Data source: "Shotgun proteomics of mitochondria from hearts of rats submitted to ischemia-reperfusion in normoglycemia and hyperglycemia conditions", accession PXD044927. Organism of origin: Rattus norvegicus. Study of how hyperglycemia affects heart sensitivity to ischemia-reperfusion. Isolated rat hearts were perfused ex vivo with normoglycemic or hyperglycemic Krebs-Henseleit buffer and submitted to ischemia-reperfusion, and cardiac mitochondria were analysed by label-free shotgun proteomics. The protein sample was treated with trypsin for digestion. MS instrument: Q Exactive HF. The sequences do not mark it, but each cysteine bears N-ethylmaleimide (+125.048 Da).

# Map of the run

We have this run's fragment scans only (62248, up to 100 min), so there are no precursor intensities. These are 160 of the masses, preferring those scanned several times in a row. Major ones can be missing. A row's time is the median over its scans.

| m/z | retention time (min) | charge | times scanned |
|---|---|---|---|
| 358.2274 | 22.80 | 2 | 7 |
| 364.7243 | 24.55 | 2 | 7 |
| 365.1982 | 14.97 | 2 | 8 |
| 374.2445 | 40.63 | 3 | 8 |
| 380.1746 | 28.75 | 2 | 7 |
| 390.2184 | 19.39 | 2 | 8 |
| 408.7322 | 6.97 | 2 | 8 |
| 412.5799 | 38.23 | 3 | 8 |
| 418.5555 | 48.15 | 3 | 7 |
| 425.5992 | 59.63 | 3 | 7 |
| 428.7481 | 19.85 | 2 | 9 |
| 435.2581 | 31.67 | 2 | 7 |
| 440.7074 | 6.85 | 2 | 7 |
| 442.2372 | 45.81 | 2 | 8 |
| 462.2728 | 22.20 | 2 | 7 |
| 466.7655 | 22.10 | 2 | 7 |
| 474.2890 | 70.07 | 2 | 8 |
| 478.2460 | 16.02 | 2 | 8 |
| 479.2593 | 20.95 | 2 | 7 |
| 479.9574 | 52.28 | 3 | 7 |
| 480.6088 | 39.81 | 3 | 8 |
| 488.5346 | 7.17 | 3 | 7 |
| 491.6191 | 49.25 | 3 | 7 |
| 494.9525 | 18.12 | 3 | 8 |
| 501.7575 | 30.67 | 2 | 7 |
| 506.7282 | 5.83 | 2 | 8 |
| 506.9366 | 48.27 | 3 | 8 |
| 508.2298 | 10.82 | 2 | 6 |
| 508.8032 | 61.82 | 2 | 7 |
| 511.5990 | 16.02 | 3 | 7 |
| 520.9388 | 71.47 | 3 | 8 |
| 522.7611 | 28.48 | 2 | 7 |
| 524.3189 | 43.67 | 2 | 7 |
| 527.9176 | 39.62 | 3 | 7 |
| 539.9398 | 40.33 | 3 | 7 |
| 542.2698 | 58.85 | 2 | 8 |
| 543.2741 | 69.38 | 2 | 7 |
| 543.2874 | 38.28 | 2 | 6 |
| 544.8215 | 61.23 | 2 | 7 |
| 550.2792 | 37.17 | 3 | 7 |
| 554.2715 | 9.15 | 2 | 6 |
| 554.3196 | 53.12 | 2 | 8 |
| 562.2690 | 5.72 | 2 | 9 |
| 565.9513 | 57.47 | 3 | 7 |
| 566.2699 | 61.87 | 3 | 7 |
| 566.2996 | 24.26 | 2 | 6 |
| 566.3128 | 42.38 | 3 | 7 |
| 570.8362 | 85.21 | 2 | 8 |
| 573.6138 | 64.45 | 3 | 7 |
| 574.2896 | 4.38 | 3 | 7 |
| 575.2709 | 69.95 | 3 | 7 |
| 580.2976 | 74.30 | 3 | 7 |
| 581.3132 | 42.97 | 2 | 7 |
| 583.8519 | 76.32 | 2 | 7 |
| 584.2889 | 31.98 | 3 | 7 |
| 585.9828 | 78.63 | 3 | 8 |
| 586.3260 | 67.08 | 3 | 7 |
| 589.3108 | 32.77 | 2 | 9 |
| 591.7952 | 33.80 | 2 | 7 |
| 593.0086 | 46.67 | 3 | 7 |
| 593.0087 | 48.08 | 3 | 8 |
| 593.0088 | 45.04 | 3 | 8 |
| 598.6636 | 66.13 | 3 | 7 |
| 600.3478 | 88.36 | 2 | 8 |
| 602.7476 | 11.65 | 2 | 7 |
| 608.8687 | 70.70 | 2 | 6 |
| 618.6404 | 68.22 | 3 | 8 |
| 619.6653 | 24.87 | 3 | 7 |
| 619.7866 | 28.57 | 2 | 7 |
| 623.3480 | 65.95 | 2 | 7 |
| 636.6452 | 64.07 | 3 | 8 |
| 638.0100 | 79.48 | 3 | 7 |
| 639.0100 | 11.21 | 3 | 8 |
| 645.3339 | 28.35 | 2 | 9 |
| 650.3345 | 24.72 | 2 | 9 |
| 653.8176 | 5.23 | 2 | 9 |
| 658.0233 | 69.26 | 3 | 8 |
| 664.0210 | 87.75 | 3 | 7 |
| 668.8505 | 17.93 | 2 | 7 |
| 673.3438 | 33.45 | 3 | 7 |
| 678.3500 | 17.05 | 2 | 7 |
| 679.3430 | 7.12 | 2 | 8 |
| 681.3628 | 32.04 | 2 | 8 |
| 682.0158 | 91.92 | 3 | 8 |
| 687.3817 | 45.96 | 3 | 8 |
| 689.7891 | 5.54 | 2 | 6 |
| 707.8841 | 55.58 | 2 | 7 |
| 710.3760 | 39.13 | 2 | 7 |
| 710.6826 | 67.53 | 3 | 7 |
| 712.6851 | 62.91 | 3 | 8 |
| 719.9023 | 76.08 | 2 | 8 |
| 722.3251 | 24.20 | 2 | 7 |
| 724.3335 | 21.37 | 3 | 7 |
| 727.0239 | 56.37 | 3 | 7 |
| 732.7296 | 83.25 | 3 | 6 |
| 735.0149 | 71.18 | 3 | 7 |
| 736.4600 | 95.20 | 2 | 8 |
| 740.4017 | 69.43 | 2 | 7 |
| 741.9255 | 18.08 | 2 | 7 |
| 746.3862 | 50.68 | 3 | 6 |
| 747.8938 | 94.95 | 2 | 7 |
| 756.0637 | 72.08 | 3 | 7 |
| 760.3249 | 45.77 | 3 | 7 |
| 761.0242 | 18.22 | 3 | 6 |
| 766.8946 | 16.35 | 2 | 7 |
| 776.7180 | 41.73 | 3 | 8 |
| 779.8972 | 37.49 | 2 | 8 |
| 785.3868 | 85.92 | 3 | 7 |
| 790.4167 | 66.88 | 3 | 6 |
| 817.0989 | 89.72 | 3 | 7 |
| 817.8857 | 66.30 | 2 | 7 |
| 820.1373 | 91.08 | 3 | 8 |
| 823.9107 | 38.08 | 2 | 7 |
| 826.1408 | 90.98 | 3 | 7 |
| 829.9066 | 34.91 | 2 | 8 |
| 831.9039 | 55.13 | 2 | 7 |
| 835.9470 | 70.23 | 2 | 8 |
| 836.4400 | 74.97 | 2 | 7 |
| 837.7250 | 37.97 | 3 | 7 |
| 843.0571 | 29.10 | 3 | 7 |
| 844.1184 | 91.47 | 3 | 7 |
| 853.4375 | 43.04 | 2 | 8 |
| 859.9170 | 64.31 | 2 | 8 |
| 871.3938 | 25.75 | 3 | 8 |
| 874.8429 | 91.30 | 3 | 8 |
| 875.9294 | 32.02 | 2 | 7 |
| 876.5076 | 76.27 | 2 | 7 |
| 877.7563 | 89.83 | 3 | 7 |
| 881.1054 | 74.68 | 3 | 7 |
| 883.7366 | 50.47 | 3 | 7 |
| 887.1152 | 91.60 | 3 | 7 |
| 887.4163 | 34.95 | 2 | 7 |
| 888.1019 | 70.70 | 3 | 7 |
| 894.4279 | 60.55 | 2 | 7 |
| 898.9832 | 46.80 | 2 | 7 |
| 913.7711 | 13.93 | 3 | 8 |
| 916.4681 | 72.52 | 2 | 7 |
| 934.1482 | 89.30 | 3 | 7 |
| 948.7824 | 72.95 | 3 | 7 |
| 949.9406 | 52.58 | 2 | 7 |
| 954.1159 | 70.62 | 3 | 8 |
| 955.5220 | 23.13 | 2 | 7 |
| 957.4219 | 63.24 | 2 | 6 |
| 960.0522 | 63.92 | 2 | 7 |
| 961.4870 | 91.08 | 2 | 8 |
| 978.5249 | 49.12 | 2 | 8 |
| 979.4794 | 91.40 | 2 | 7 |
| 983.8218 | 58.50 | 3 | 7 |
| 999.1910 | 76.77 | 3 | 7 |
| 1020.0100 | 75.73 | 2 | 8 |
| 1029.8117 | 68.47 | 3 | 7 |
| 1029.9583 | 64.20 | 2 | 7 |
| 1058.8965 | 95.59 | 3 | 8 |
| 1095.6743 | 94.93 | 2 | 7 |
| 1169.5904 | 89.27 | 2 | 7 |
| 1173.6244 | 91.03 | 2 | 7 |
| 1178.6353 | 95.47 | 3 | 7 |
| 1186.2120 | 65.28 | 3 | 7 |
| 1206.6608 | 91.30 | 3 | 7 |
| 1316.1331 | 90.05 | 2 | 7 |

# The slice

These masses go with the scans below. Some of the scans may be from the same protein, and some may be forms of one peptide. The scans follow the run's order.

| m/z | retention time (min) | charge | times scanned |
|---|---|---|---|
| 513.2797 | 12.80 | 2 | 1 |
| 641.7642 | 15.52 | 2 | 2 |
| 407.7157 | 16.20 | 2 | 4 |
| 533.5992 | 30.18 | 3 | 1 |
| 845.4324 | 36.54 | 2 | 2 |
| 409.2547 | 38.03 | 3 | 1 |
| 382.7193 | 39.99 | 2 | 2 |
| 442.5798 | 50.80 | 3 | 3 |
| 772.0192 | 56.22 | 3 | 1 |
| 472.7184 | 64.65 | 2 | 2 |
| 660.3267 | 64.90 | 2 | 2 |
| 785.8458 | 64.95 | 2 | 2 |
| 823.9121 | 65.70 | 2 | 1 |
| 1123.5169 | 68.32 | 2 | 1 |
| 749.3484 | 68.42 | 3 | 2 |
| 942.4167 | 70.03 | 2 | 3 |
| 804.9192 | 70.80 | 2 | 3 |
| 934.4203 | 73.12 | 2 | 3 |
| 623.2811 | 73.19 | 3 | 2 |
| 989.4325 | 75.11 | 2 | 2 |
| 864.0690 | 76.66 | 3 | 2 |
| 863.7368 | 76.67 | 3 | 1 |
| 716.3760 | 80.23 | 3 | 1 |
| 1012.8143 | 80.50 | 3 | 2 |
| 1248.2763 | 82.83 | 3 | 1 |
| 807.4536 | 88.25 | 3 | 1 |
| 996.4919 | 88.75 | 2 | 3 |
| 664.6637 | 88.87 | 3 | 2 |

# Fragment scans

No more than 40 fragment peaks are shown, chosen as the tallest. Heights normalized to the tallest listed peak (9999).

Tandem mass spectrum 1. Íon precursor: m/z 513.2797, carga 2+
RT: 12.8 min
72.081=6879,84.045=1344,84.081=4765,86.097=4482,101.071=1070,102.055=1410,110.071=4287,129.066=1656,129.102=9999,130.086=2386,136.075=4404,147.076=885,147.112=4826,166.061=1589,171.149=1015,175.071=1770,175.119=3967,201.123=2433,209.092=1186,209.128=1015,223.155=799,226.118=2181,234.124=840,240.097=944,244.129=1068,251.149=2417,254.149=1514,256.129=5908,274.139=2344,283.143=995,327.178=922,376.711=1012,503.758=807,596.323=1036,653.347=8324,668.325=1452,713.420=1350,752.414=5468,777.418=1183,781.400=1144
Rank 1: SSVVGGNLHR
Conf.: almost certain, 99%
From: Plakophilin-2 (Pkp2, F1M7L9)
Fragment ions:
175.119  y1
596.323  y5
653.347  y6
327.178  y6++
752.414  y7
376.711  y7++
175.071  b2
274.139  b3
256.129  b3-H2O
147.076  a2
223.155  int LH-CO
251.149  int LH
72.081  immonium V
86.097  immonium L/I
110.071  immonium H

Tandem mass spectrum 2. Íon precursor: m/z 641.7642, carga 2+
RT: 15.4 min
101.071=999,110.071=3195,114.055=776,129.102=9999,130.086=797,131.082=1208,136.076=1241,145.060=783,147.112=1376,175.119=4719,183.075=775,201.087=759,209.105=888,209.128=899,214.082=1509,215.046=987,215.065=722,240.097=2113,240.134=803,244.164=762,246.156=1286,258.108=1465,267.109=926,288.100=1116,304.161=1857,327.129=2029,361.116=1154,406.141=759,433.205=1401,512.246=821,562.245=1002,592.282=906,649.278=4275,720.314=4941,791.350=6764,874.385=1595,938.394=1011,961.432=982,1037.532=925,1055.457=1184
Rank 1: (+42.01)-ASGSM(+15.99)AASEEER
Conf.: almost certain, 99%
From: cAMP-dependent protein kinase type I-alpha regulatory subunit (Prkar1a, P09456)
Fragment ions:
175.119  y1
304.161  y2
433.205  y3
562.245  y4
649.278  y5
720.314  y6
791.350  y7
938.394  y8
114.055  b1
201.087  b2
258.108  b3
874.385  y8-CH4SO
183.075  b2-H2O
240.097  b3-H2O
327.129  b4-H2O
145.060  int SG

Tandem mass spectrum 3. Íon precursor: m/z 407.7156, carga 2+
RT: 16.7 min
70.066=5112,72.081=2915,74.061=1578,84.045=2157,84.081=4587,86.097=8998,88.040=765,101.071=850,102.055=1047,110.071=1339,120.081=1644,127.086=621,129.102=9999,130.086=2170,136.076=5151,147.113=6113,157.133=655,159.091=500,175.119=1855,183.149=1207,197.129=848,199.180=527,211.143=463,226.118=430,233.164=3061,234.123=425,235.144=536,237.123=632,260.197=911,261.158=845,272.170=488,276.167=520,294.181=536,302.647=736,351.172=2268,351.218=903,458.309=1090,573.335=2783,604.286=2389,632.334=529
Rank 1: no confident match

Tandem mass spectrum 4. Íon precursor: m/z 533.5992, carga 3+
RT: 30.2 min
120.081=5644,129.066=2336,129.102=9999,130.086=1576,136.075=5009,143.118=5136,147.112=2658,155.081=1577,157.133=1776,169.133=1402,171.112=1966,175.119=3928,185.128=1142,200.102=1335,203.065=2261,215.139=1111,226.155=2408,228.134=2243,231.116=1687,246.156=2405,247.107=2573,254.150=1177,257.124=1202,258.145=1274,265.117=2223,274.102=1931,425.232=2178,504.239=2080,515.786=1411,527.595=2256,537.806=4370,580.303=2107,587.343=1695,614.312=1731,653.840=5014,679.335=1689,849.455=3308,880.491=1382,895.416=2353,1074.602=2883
Rank 1: EYFERLEKEEAR
Conf.: almost certain, 99%
From: cAMP-dependent protein kinase type I-alpha regulatory subunit (Prkar1a, P09456)
Fragment ions:
175.119  y1
246.156  y2
504.239  y4
515.786  y8++
580.303  y9++
653.840  y10++
265.117  a2
527.595  parent-H2O+++
120.081  immonium F
136.075  immonium Y

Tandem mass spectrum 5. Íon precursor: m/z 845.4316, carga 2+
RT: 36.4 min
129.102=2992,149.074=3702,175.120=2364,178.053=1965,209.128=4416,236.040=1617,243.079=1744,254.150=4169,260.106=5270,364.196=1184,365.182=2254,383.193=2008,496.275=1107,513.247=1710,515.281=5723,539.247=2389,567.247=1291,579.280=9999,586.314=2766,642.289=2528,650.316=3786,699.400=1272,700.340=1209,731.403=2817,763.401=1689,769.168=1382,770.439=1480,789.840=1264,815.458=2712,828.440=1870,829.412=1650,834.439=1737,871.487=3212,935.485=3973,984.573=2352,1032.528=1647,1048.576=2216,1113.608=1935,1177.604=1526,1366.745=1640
Rank 1: unidentified

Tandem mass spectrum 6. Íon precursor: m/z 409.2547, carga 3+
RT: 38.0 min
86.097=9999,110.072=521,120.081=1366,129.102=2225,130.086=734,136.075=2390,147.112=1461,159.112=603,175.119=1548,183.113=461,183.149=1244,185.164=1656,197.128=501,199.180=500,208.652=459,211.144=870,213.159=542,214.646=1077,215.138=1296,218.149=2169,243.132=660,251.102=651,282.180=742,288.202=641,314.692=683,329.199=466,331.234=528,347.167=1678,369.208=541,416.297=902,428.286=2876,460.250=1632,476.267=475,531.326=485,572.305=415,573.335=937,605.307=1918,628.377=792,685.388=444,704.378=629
Rank 1: INKESLLPIAK
Conf.: almost certain, 99%
From: UTP--glucose-1-phosphate uridylyltransferase (Ugp2, A0A9K3Y8H8)
Fragment ions:
147.112  y1
218.149  y2
331.234  y3
428.286  y4
214.646  y4++
572.305  b5
685.388  b6
129.102  y1-H2O
130.086  y1-NH3
531.326  b10-H2O++
183.149  int LP-CO
211.144  int LP
282.180  int PIA
86.097  immonium L/I

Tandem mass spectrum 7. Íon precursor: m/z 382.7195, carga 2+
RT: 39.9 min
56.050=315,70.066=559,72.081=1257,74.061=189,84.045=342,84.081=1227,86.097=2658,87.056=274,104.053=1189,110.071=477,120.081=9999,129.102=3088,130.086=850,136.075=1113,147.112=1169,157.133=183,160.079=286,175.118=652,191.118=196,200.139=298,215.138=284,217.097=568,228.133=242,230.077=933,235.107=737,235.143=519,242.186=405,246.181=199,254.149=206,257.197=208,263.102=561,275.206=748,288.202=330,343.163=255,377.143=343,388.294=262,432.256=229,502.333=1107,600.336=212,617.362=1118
Rank 1: KAGDFVK
Conf.: less likely, 20%
Runners-up: FSGTKPK (less likely, 15%)
The evidence is split between these peptides.
From: PHD finger protein 20 (Phf20, D3ZQB7), if the peptide is right
Fragment ions, taking the likeliest candidate:
147.112  y1
246.181  y2
200.139  b2
129.102  y1-H2O
130.086  y1-NH3
72.081  immonium V
84.081  immonium K-NH3
120.081  immonium F

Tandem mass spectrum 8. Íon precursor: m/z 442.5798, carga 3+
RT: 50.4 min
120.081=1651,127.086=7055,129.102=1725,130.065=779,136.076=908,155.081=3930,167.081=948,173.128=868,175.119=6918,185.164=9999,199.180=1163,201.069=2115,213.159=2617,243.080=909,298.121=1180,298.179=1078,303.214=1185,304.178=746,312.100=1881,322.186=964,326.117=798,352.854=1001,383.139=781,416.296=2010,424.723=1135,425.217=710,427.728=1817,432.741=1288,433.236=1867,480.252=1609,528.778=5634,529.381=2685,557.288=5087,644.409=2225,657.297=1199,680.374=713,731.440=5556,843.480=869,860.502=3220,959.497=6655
Rank 1: VLGPCSDILKR
Conf.: almost certain, 99%
From: cAMP-dependent protein kinase type I-alpha regulatory subunit (Prkar1a, P09456)
Fragment ions:
175.119  y1
303.214  y2
416.296  y3
529.381  y4
644.409  y5
731.440  y6
959.497  y7
480.252  y7++
528.778  y8++
352.854  y8+++
557.288  y9++
213.159  b2
185.164  a2
127.086  int GP-CO
155.081  int GP
298.121  int PC-CO
326.117  int PC
383.139  int GPC

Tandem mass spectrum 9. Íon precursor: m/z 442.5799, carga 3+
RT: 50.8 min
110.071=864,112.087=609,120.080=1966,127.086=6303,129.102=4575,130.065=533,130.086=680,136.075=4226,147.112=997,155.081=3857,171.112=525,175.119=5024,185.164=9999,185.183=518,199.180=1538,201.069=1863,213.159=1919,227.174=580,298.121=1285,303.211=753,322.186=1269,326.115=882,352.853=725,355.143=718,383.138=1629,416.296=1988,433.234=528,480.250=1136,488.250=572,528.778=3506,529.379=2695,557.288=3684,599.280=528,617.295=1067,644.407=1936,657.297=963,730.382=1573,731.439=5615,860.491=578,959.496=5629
The same precursor as scan 8 and at about the same time. Recurring here: that scan's y4, y5, y6, y7, y7++, y8++, y8+++ and y9++.
Rank 1: VLGPCSDILKR
Conf.: almost certain, 99%
From: cAMP-dependent protein kinase type I-alpha regulatory subunit (Prkar1a, P09456)
Fragment ions:
175.119  y1
303.211  y2
416.296  y3
529.379  y4
644.407  y5
731.439  y6
959.496  y7
480.250  y7++
528.778  y8++
352.853  y8+++
557.288  y9++
213.159  b2
185.164  a2
127.086  int GP-CO
155.081  int GP
171.112  int LG
199.180  int IL-CO
227.174  int IL
298.121  int PC-CO
326.115  int PC
383.138  int GPC
112.087  immonium R-NH3

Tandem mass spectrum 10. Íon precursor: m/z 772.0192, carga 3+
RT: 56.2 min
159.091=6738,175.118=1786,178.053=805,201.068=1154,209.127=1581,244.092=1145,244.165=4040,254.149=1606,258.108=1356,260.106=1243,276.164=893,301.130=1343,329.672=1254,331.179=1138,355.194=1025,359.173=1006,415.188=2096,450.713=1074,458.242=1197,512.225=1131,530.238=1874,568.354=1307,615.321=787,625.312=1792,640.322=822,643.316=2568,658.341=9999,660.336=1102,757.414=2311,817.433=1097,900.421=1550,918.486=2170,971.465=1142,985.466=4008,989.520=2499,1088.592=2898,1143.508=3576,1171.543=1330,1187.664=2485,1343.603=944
Rank 1: HYQTIQEAGDWCVPSTEPK
Conf.: almost certain, 99%
From: [Pyruvate dehydrogenase (acetyl-transferring)] kinase isozyme 2, mitochondrial (Pdk2, Q64536)
Fragment ions:
244.165  y2
658.341  y6
329.672  y6++
757.414  y7
985.466  y8
1171.543  y9
1343.603  y11
301.130  b2
530.238  b4
643.316  b5
900.421  b7
450.713  b7++
971.465  b8
1143.508  b10
355.194  y3-H2O
640.322  y6-H2O
512.225  b4-H2O
625.312  b5-H2O
615.321  a5
244.092  int AGD
258.108  int QE
159.091  immonium W

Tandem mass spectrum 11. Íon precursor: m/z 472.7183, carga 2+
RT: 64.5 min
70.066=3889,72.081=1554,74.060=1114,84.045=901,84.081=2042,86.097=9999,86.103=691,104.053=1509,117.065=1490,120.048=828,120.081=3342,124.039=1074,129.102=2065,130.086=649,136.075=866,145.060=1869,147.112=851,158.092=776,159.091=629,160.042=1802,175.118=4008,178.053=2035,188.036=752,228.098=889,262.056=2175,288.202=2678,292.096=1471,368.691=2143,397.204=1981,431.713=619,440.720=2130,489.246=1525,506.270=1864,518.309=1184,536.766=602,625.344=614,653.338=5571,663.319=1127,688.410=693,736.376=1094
Rank 1: SM(+15.99)GFFSPR
Conf.: less likely, 20%
Runners-up: SGM(+15.99)FFSPR (less likely, 5%)
The peaks leave doubt about the order of one residue pair.
From: ATP-binding cassette sub-family C member 10 (Abcc10, D3ZX04), if the peptide is right
Fragment ions, taking the likeliest candidate:
175.118  y1
506.270  y4
653.338  y5
292.096  b3
158.092  y1-NH3
489.246  y4-NH3
228.098  b3-CH4SO
440.720  parent-CH4SO++
70.066  immonium P
104.053  immonium M
120.081  immonium F

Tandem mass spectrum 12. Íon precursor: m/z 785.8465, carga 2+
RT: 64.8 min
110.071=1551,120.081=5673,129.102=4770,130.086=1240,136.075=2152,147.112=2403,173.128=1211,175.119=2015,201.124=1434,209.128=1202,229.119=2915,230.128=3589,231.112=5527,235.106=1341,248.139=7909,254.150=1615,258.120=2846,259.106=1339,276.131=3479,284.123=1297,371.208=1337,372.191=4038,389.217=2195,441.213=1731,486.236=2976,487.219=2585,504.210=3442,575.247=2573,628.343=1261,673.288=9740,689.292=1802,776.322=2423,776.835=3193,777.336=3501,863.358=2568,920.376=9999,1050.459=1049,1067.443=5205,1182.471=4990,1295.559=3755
Rank 1: QFLDFGSSNACEK
Conf.: almost certain, 99%
From: [Pyruvate dehydrogenase (acetyl-transferring)] kinase isozyme 2, mitochondrial (Pdk2, Q64536)
Fragment ions:
147.112  y1
504.210  y3
575.247  y4
689.292  y5
776.322  y6
863.358  y7
920.376  y8
1067.443  y9
1182.471  y10
276.131  b2
389.217  b3
129.102  y1-H2O
130.086  y1-NH3
258.120  b2-H2O
259.106  b2-NH3
371.208  b3-H2O
372.191  b3-NH3
486.236  b4-H2O
487.219  b4-NH3
1050.459  b10-NH3
248.139  a2
776.835  parent-H2O++
777.336  parent-NH3++
201.124  int LD-CO
229.119  int LD
120.081  immonium F

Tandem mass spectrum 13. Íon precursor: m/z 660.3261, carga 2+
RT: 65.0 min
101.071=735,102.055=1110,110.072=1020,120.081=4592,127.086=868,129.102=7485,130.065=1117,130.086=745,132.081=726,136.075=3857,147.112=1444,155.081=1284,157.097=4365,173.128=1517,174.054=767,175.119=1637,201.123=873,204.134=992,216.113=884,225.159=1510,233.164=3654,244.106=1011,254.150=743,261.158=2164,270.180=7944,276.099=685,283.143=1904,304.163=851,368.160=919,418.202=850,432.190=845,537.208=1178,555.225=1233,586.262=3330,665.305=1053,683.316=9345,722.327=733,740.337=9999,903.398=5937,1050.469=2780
Rank 1: GVLFYGPPGCGK
Conf.: almost certain, 99%
From: Transitional endoplasmic reticulum ATPase (Vcp, P46462)
Fragment ions:
147.112  y1
204.134  y2
432.190  y3
586.262  y5
683.316  y6
740.337  y7
903.398  y8
1050.469  y9
157.097  b2
270.180  b3
130.086  y1-NH3
129.102  a2
127.086  int GP-CO
155.081  int GP
233.164  int LF-CO
261.158  int LF
368.160  int FYG
537.208  int PPGCG
120.081  immonium F
136.075  immonium Y

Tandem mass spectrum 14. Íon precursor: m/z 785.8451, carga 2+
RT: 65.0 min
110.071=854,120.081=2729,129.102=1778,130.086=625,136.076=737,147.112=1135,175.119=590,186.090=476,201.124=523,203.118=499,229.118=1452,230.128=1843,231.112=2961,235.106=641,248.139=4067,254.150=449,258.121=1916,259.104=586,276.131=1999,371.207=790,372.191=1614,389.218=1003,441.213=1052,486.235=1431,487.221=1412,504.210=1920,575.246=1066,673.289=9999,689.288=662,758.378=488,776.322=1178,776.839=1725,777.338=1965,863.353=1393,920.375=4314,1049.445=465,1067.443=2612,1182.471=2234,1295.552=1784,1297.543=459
Same precursor as scan 12 and at about the same time. Recurring here: that scan's y3, y4, y5, y6, y7, y8, y9 and y10.
Rank 1: QFLDFGSSNACEK
Conf.: almost certain, 99%
From: [Pyruvate dehydrogenase (acetyl-transferring)] kinase isozyme 2, mitochondrial (Pdk2, Q64536)
Fragment ions:
147.112  y1
504.210  y3
575.246  y4
689.288  y5
776.322  y6
863.353  y7
920.375  y8
1067.443  y9
1182.471  y10
276.131  b2
389.218  b3
129.102  y1-H2O
130.086  y1-NH3
258.121  b2-H2O
259.104  b2-NH3
371.207  b3-H2O
372.191  b3-NH3
486.235  b4-H2O
487.221  b4-NH3
248.139  a2
776.839  parent-H2O++
201.124  int LD-CO
229.118  int LD
120.081  immonium F
777.338  parent-H2O++ 13C

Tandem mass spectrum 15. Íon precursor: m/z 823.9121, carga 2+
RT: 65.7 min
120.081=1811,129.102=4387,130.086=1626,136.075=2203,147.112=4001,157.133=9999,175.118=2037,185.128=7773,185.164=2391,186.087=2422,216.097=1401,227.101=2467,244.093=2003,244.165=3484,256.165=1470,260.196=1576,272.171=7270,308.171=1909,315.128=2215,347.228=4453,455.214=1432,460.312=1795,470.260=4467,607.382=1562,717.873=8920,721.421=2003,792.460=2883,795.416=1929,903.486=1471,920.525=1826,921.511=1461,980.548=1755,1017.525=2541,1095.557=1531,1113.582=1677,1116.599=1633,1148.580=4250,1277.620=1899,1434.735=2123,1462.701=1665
Rank 1: AIANECQANFISIK
Conf.: almost certain, 99%
From: Transitional endoplasmic reticulum ATPase (Vcp, P46462)
Fragment ions:
147.112  y1
260.196  y2
347.228  y3
460.312  y4
607.382  y5
721.421  y6
792.460  y7
920.525  y8
1148.580  y9
1277.620  y10
1462.701  y12
185.128  b2
256.165  b3
129.102  y1-H2O
130.086  y1-NH3
903.486  y8-NH3
157.133  a2
186.087  int AN
216.097  int NE-CO
244.093  int NE
315.128  int ANE
120.081  immonium F

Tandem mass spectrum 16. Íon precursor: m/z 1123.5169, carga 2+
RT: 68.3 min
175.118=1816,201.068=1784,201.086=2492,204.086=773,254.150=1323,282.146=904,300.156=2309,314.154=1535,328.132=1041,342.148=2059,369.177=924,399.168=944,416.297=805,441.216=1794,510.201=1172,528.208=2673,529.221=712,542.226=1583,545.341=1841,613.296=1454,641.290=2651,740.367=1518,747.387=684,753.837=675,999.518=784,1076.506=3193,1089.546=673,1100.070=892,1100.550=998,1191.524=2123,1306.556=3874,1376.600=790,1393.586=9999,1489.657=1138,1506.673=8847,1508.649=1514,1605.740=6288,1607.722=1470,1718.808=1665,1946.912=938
Rank 1: EAVCIVLSDDTCSDEKIR
Conf.: almost certain, 99%
From: Transitional endoplasmic reticulum ATPase (Vcp, P46462)
Fragment ions:
175.118  y1
416.297  y3
545.341  y4
747.387  y6
1076.506  y8
1191.524  y9
1306.556  y10
1393.586  y11
1506.673  y12
753.837  y12++
1605.740  y13
1718.808  y14
1946.912  y15
201.086  b2
300.156  b3
528.208  b4
641.290  b5
740.367  b6
1489.657  y12-NH3
282.146  b3-H2O
510.201  b4-H2O
613.296  a5
314.154  int CI-CO
328.132  int VC
342.148  int CI
399.168  int AVC
441.216  int VCI

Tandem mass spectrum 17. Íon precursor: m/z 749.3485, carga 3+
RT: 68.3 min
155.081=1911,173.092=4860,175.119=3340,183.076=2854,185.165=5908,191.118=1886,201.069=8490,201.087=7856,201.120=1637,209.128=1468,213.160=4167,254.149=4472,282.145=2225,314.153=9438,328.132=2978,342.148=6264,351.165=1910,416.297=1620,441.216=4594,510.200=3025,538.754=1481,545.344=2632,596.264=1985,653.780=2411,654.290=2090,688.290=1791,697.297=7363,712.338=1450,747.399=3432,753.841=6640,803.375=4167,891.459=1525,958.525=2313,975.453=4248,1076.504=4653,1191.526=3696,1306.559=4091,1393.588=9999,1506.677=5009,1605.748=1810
Same neutral mass as scan 16, in a different charge state and at about the same time. Shared peaks include scan 16's y6, y8, y9, y10, y11, y12, y12++ and y13.
Rank 1: EAVCIVLSDDTCSDEKIR
Conf.: almost certain, 99%
From: Transitional endoplasmic reticulum ATPase (Vcp, P46462)
Fragment ions:
175.119  y1
416.297  y3
545.344  y4
747.399  y6
975.453  y7
1076.504  y8
538.754  y8++
1191.526  y9
596.264  y9++
1306.559  y10
653.780  y10++
1393.588  y11
697.297  y11++
1506.677  y12
753.841  y12++
1605.748  y13
803.375  y13++
201.087  b2
688.290  y11-H2O++
183.076  b2-H2O
282.145  b3-H2O
510.200  b4-H2O
173.092  a2
185.165  int IV-CO
213.160  int IV
314.153  int CI-CO
328.132  int VC
342.148  int CI
441.216  int VCI

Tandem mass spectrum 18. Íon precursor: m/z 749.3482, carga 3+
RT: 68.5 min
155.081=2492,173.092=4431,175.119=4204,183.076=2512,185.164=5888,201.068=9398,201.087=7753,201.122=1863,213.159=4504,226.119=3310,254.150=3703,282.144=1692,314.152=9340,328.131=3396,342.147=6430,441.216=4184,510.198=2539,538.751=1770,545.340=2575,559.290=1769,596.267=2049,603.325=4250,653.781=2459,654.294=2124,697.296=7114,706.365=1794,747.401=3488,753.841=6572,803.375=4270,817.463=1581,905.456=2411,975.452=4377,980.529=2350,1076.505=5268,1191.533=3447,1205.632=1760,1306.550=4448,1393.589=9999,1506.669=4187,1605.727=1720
The same precursor as scan 17 and at about the same time. Recurring here: scan 17's y10, y10++, y11, y11++, y12, y12++, y13 and y13++.
Rank 1: EAVCIVLSDDTCSDEKIR
Conf.: almost certain, 99%
From: Transitional endoplasmic reticulum ATPase (Vcp, P46462)
Fragment ions:
175.119  y1
545.340  y4
747.401  y6
975.452  y7
1076.505  y8
538.751  y8++
1191.533  y9
596.267  y9++
1306.550  y10
653.781  y10++
1393.589  y11
697.296  y11++
1506.669  y12
753.841  y12++
1605.727  y13
803.375  y13++
201.087  b2
183.076  b2-H2O
282.144  b3-H2O
510.198  b4-H2O
173.092  a2
185.164  int IV-CO
201.122  int LS
213.159  int IV
314.152  int CI-CO
328.131  int VC
342.147  int CI
441.216  int VCI

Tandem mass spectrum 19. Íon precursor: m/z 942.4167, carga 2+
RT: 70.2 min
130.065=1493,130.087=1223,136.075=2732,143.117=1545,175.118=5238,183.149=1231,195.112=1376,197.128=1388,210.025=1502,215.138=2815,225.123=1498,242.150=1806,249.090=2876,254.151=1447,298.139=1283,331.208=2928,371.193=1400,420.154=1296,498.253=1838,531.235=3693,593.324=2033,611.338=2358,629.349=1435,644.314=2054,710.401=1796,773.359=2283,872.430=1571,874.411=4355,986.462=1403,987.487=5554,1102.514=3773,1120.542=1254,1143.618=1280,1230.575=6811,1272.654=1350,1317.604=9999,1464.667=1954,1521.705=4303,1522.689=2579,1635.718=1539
Rank 1: M(+15.99)TNGFSGADLTEICQR
Conf.: almost certain, 99%
From: Transitional endoplasmic reticulum ATPase (Vcp, P46462)
Fragment ions:
175.118  y1
531.235  y3
644.314  y4
773.359  y5
874.411  y6
987.487  y7
1102.514  y8
1230.575  y10
1317.604  y11
1464.667  y12
1521.705  y13
1635.718  y14
249.090  b2
420.154  b4
197.128  int LT-H2O
215.138  int LT

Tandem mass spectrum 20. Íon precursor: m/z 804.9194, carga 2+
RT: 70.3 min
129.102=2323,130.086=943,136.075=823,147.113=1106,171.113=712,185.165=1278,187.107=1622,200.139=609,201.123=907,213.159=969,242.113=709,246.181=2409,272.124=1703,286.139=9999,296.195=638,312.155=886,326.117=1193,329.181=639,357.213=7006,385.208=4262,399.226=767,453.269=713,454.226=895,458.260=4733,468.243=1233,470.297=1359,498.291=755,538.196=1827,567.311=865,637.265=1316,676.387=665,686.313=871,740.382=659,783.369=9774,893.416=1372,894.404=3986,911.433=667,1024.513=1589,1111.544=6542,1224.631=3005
Rank 1: LGDVISIQPCPDVK
Conf.: almost certain, 99%
From: Transitional endoplasmic reticulum ATPase (Vcp, P46462)
Fragment ions:
147.113  y1
246.181  y2
458.260  y4
686.313  y5
783.369  y6
911.433  y7
1024.513  y8
1111.544  y9
1224.631  y10
171.113  b2
286.139  b3
385.208  b4
498.291  b5
129.102  y1-H2O
130.086  y1-NH3
893.416  y7-H2O
894.404  y7-NH3
567.311  b6-H2O
357.213  a4
470.297  a5
185.165  int VI-CO
201.123  int IS
213.159  int VI
272.124  int GDV
312.155  int PDV
326.117  int PC
329.181  int SIQ
538.196  int PCPD
637.265  int PCPDV

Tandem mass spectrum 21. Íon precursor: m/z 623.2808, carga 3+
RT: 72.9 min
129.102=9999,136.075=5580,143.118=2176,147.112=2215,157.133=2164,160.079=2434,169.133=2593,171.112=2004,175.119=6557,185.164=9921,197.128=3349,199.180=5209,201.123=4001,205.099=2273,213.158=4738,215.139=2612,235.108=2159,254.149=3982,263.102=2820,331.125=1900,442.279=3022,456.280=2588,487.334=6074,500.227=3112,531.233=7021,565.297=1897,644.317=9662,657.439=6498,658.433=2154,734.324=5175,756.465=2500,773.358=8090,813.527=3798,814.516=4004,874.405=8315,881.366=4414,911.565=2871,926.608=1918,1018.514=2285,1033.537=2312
Compared with scan 19, this peptide measures about 16.00 Da lighter. The peaks in common include that scan's y1, y3, y4, y5 and y6.
Rank 1: MTNGFSGADLTEICQR
Conf.: highly likely, 90%
From: Transitional endoplasmic reticulum ATPase (Vcp, P46462)
Fragment ions:
175.119  y1
531.233  y3
644.317  y4
773.358  y5
874.405  y6
205.099  a2
331.125  int SGAD

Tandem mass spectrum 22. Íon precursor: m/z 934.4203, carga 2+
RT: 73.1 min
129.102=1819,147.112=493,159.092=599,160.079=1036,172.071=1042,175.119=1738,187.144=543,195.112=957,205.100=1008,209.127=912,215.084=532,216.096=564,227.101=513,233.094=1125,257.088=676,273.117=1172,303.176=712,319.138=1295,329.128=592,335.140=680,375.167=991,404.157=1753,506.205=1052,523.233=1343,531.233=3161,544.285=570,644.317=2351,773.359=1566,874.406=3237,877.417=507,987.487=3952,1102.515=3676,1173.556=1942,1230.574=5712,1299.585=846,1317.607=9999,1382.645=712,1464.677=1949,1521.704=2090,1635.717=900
Same neutral mass as scan 21, in a different charge state and at about the same time. Shared peaks include scan 21's y1, y3, y4, y5 and y6.
Rank 1: MTNGFSGADLTEICQR
Conf.: almost certain, 99%
From: Transitional endoplasmic reticulum ATPase (Vcp, P46462)
Fragment ions:
175.119  y1
303.176  y2
531.233  y3
644.317  y4
773.359  y5
874.406  y6
987.487  y7
1102.515  y8
1173.556  y9
1230.574  y10
1317.607  y11
1464.677  y12
1521.704  y13
233.094  b2
404.157  b4
1299.585  y11-H2O
215.084  b2-H2O
329.128  b3-H2O
205.100  a2
172.071  int NG
216.096  int TN
273.117  int TNG
319.138  int NGF

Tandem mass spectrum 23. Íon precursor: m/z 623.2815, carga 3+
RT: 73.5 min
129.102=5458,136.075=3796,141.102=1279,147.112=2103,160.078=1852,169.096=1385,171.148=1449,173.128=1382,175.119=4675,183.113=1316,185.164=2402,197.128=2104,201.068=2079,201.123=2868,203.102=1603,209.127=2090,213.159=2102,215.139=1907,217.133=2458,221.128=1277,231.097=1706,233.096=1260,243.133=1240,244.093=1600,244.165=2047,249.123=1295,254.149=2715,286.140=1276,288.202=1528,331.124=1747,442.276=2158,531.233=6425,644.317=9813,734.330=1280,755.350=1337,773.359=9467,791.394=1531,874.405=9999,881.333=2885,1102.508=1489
The same precursor as scan 21. Shared peaks include that scan's y1, y3, y4, y5 and y6.
Rank 1: MTNGFSGADLTEICQR
Conf.: almost certain, 99%
From: Transitional endoplasmic reticulum ATPase (Vcp, P46462)
Fragment ions:
175.119  y1
531.233  y3
644.317  y4
773.359  y5
874.405  y6
1102.508  y8
233.096  b2
881.333  b9
755.350  y5-H2O
197.128  int LT-H2O
203.102  int TE-CO
215.139  int LT
231.097  int TE
243.133  int EI
244.093  int GAD
331.124  int SGAD

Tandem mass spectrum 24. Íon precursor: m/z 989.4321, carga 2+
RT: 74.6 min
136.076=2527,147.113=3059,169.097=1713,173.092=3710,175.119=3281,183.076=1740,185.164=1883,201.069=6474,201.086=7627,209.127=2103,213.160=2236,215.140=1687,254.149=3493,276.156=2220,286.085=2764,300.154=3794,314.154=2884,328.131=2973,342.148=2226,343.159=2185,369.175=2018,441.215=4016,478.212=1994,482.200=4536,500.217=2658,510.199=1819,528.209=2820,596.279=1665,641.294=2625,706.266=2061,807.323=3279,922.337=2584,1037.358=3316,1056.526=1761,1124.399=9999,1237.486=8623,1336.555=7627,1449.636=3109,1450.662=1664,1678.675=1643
Rank 1: EAVCIVLSDDTCSDEK with an M+1 precursor
Conf.: almost certain, 99%
From: Transitional endoplasmic reticulum ATPase (Vcp, P46462)
Fragment ions:
147.113  y1
276.156  y2
478.212  y4
706.266  y5
807.323  y6
922.337  y7
1037.358  y8
1124.399  y9
1237.486  y10
1336.555  y11
1449.636  y12
201.086  b2
300.154  b3
528.209  b4
641.294  b5
183.076  b2-H2O
510.199  b4-H2O
173.092  a2
500.217  a4
185.164  int IV-CO
213.160  int IV
314.154  int CI-CO
328.131  int VC
342.148  int CI
441.215  int VCI

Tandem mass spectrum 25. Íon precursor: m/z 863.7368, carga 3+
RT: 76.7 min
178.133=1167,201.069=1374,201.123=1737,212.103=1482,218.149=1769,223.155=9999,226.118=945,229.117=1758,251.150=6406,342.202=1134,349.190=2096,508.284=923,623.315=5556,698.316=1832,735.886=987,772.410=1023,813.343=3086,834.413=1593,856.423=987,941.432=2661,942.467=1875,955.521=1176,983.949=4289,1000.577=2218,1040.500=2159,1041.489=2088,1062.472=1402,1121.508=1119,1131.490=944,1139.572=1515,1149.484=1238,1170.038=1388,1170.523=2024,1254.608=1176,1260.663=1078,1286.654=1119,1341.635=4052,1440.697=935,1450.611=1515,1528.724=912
Rank 1: HIGSIDPNCSVSDVVKDAYDMAK
Conf.: almost certain, 99%
From: [Pyruvate dehydrogenase (acetyl-transferring)] kinase isozyme 2, mitochondrial (Pdk2, Q64536)
Fragment ions:
218.149  y2
349.190  y3
698.316  y6
813.343  y7
941.432  y8
1040.500  y9
1139.572  y10
1254.608  y11
1341.635  y12
1440.697  y13
983.949  y17++
1170.038  y21++
251.150  b2
508.284  b5
623.315  b6
834.413  b8
1062.472  b9
1149.484  b10
1450.611  b13
201.123  y2-NH3
1131.490  b10-H2O
223.155  a2
1121.508  a10
212.103  int PN
229.117  int ID

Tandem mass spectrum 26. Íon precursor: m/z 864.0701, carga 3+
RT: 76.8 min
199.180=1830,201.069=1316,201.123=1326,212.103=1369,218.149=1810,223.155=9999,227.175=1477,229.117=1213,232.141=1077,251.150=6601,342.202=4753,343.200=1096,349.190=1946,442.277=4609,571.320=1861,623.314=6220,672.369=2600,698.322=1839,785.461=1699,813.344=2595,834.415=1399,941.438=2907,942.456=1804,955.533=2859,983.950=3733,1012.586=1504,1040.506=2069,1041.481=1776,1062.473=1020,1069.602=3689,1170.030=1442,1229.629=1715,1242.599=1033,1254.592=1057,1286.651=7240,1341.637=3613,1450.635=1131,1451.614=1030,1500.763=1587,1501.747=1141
Rank 1: HIGSIDPNCSVSDVVKDAYDMAK with an M+1 precursor
Conf.: almost certain, 99%
From: [Pyruvate dehydrogenase (acetyl-transferring)] kinase isozyme 2, mitochondrial (Pdk2, Q64536)
Fragment ions:
218.149  y2
349.190  y3
698.322  y6
813.344  y7
941.438  y8
1040.506  y9
1254.592  y11
1341.637  y12
983.950  y17++
1170.030  y21++
251.150  b2
623.314  b6
834.415  b8
1062.473  b9
1450.635  b13
201.123  y2-NH3
223.155  a2
212.103  int PN
229.117  int ID
343.200  int VKD

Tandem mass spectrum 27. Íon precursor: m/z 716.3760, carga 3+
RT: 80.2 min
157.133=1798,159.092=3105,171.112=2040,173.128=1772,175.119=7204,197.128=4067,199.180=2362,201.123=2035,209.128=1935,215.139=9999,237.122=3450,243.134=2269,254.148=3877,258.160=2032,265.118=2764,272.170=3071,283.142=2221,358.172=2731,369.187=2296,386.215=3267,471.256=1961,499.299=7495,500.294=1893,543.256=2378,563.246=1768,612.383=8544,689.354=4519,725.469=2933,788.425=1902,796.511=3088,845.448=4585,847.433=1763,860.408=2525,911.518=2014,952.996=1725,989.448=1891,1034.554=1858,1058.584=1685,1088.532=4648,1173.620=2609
Rank 1: EIGNFEVGKDFDALLINPR
Conf.: almost certain, 99%
From: Guanine deaminase (Gda, Q9WTT6)
Fragment ions:
175.119  y1
272.170  y2
386.215  y3
499.299  y4
612.383  y5
725.469  y6
796.511  y7
911.518  y8
1058.584  y9
1173.620  y10
952.996  y17++
243.134  b2
369.187  y3-NH3
543.256  b5-H2O
215.139  a2
171.112  int IG
Likely also present: SAQALVEQMVNEGVNAESIR/3 at m/z 715.69, with b4 358.172, b5 471.256, y6 689.354, y7 788.425, y8 845.448, y10 1088.532

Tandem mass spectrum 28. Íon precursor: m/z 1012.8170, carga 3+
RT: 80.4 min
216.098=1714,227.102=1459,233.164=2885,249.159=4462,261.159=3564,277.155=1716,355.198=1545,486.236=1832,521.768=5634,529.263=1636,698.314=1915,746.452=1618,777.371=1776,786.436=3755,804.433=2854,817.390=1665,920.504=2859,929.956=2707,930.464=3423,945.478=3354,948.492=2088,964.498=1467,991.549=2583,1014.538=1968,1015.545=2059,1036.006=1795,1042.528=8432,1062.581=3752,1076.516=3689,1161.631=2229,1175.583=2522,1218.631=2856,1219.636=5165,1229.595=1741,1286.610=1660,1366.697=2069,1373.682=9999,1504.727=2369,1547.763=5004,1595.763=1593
Rank 1: unidentified

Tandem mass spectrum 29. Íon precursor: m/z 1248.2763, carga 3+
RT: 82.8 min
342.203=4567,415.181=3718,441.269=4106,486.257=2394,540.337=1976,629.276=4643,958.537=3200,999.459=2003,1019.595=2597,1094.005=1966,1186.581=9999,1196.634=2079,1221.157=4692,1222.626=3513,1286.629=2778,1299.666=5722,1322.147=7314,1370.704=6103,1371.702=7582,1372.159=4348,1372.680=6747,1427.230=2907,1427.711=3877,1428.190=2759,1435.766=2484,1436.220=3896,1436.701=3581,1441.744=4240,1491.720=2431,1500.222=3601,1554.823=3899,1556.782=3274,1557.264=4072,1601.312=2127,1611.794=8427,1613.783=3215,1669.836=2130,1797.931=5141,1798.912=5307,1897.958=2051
Rank 1: LADDVDLEQVANETHGHVGADLAALCSEAALQAIR with an M+2 precursor
Conf.: highly likely, 90%
From: Transitional endoplasmic reticulum ATPase (Vcp, P46462)
Fragment ions:
958.537  y9
1186.581  y10
1299.666  y11
1370.704  y12
1441.744  y13
1554.823  y14
1669.836  y15
1797.931  y17
1286.629  y24++
1322.147  y25++
1500.222  y28++
1556.782  y29++
415.181  b4
629.276  b6
999.459  b9
1094.005  b21++
1491.720  y28-NH3++
1371.702  y12 13C

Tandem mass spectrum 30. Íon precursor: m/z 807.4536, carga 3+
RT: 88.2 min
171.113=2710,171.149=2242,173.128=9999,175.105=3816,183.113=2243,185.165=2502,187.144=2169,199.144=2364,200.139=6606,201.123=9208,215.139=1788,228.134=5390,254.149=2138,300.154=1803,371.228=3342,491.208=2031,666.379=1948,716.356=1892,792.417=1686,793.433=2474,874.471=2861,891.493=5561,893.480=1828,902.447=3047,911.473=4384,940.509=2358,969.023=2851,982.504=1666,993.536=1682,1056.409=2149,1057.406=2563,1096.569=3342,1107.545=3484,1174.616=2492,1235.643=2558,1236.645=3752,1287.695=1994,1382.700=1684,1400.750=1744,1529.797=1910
Rank 1: TVLGIGPGPVELIDEVTGHLKLY
Conf.: highly likely, 90%
From: Peptidyl-tRNA hydrolase 2, mitochondrial (Ptrh2, F6S1A7)
Fragment ions:
1174.616  y10
1287.695  y11
1529.797  y13
940.509  y17++
969.023  y18++
201.123  b2
371.228  b4
183.113  b2-H2O
173.128  a2
228.134  int GIG
254.149  int GPV

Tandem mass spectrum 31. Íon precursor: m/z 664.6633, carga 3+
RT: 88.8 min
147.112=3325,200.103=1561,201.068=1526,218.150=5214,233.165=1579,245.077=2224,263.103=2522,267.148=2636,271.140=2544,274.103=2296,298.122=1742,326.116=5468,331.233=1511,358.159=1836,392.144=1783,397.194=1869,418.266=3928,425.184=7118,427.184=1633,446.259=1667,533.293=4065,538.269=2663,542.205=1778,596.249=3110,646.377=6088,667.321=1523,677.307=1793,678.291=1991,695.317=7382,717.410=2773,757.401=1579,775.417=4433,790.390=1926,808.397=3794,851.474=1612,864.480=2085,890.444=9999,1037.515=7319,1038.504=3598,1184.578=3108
Rank 1: QAAPCVLFFDELDSIAK
Conf.: almost certain, 99%
From: Transitional endoplasmic reticulum ATPase (Vcp, P46462)
Fragment ions:
147.112  y1
218.150  y2
331.233  y3
418.266  y4
533.293  y5
267.148  y5++
646.377  y6
775.417  y7
890.444  y8
1037.515  y9
1184.578  y10
200.103  b2
271.140  b3
596.249  b5
695.317  b6
808.397  b7
757.401  y7-H2O
677.307  b6-H2O
678.291  b6-NH3
790.390  b7-H2O
667.321  a6
245.077  int DE
263.103  int FD
298.122  int PC-CO
326.116  int PC
358.159  int DEL
392.144  int FDE
425.184  int PCV
538.269  int PCVL
Likely also present: SGELAVQALEQFATVVEAK/3 at m/z 664.02, with b3 274.103, y4 446.259, y7 717.410, y8 864.480

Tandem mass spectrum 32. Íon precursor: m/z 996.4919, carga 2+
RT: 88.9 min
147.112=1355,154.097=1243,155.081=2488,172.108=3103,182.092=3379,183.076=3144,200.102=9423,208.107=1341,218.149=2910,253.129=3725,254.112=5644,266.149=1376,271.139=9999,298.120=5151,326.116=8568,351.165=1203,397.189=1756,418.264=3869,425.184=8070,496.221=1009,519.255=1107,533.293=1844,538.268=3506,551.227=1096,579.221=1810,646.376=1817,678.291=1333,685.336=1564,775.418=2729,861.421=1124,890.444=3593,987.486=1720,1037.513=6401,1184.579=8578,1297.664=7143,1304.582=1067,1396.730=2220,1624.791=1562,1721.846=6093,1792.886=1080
The same neutral mass as scan 31, in a different charge state and at about the same time. Recurring here: scan 31's y2, y4, y5, y6, y7, y8, y9 and y10.
Rank 1: QAAPCVLFFDELDSIAK
Conf.: almost certain, 99%
From: Transitional endoplasmic reticulum ATPase (Vcp, P46462)
Fragment ions:
147.112  y1
218.149  y2
418.264  y4
533.293  y5
646.376  y6
775.418  y7
890.444  y8
1037.513  y9
519.255  y9++
1184.579  y10
1297.664  y11
1396.730  y12
1624.791  y13
1721.846  y14
861.421  y14++
1792.886  y15
200.102  b2
271.139  b3
182.092  b2-H2O
183.076  b2-NH3
253.129  b3-H2O
254.112  b3-NH3
351.165  b4-NH3
579.221  b5-NH3
678.291  b6-NH3
172.108  a2
987.486  parent-H2O++
298.120  int PC-CO
326.116  int PC
425.184  int PCV
496.221  int APCV
538.268  int PCVL
685.336  int PCVLF

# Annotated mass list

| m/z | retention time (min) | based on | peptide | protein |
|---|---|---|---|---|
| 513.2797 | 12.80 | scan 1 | SSVVGGNLHR | Pkp2 |
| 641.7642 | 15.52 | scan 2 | (+42.01)-ASGSM(+15.99)AASEEER | Prkar1a |
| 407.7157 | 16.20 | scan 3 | no label | - |
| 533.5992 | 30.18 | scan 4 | EYFERLEKEEAR | Prkar1a |
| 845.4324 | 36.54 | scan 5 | no label | - |
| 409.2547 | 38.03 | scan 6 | INKESLLPIAK | Ugp2 |
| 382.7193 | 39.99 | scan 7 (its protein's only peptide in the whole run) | KAGDFVK (only a guess) | Phf20, if the peptide is right (rests on one peptide) |
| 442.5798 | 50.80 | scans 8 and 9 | VLGPCSDILKR | Prkar1a |
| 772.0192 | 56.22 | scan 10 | HYQTIQEAGDWCVPSTEPK | Pdk2 |
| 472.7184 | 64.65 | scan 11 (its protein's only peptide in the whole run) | SM(+15.99)GFFSPR (only a guess) | Abcc10, if the peptide is right (rests on one peptide) |
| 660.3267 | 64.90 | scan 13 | GVLFYGPPGCGK | Vcp |
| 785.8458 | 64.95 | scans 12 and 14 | QFLDFGSSNACEK | Pdk2 |
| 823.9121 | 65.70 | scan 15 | AIANECQANFISIK | Vcp |
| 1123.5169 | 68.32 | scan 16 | EAVCIVLSDDTCSDEKIR | Vcp |
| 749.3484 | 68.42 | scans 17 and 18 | EAVCIVLSDDTCSDEKIR | Vcp |
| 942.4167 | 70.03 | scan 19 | M(+15.99)TNGFSGADLTEICQR | Vcp |
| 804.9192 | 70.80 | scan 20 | LGDVISIQPCPDVK | Vcp |
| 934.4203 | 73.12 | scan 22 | MTNGFSGADLTEICQR | Vcp |
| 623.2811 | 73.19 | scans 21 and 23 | MTNGFSGADLTEICQR | Vcp |
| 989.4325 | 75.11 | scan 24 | EAVCIVLSDDTCSDEK with an M+1 precursor | Vcp |
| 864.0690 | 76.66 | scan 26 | HIGSIDPNCSVSDVVKDAYDMAK with an M+1 precursor | Pdk2 |
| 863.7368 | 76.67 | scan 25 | HIGSIDPNCSVSDVVKDAYDMAK | Pdk2 |
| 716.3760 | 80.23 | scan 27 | EIGNFEVGKDFDALLINPR | Gda |
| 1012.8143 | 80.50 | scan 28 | no label | - |
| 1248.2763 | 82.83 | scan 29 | LADDVDLEQVANETHGHVGADLAALCSEAALQAIR with an M+2 precursor | Vcp |
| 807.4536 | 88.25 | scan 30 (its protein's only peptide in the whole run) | TVLGIGPGPVELIDEVTGHLKLY | Ptrh2 (rests on one peptide) |
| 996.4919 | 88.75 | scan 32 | QAAPCVLFFDELDSIAK | Vcp |
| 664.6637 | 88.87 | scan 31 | QAAPCVLFFDELDSIAK | Vcp |

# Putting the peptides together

- Scans 2, 4, 8 and 9: 3 peptides of cAMP-dependent protein kinase type I-alpha regulatory subunit (Prkar1a, P09456). These scans cover residues 2-13, 52-63 and 358-368 of its 381 residues.
- Scans 10, 12, 14, 25 and 26: 3 peptides of [Pyruvate dehydrogenase (acetyl-transferring)] kinase isozyme 2, mitochondrial (Pdk2, Q64536). These scans cover residues 35-47, 187-209 and 381-399 of its 407 residues.
- Scans 13, 15, 16, 17, 18, 19, 20, 21, 22, 23, 24, 29, 31 and 32: 8 peptides of Transitional endoplasmic reticulum ATPase (Vcp, P46462). These scans cover residues 66-83, 96-109, 390-424, 513-524, 530-543, 568-584 and 678-693 of its 806 residues.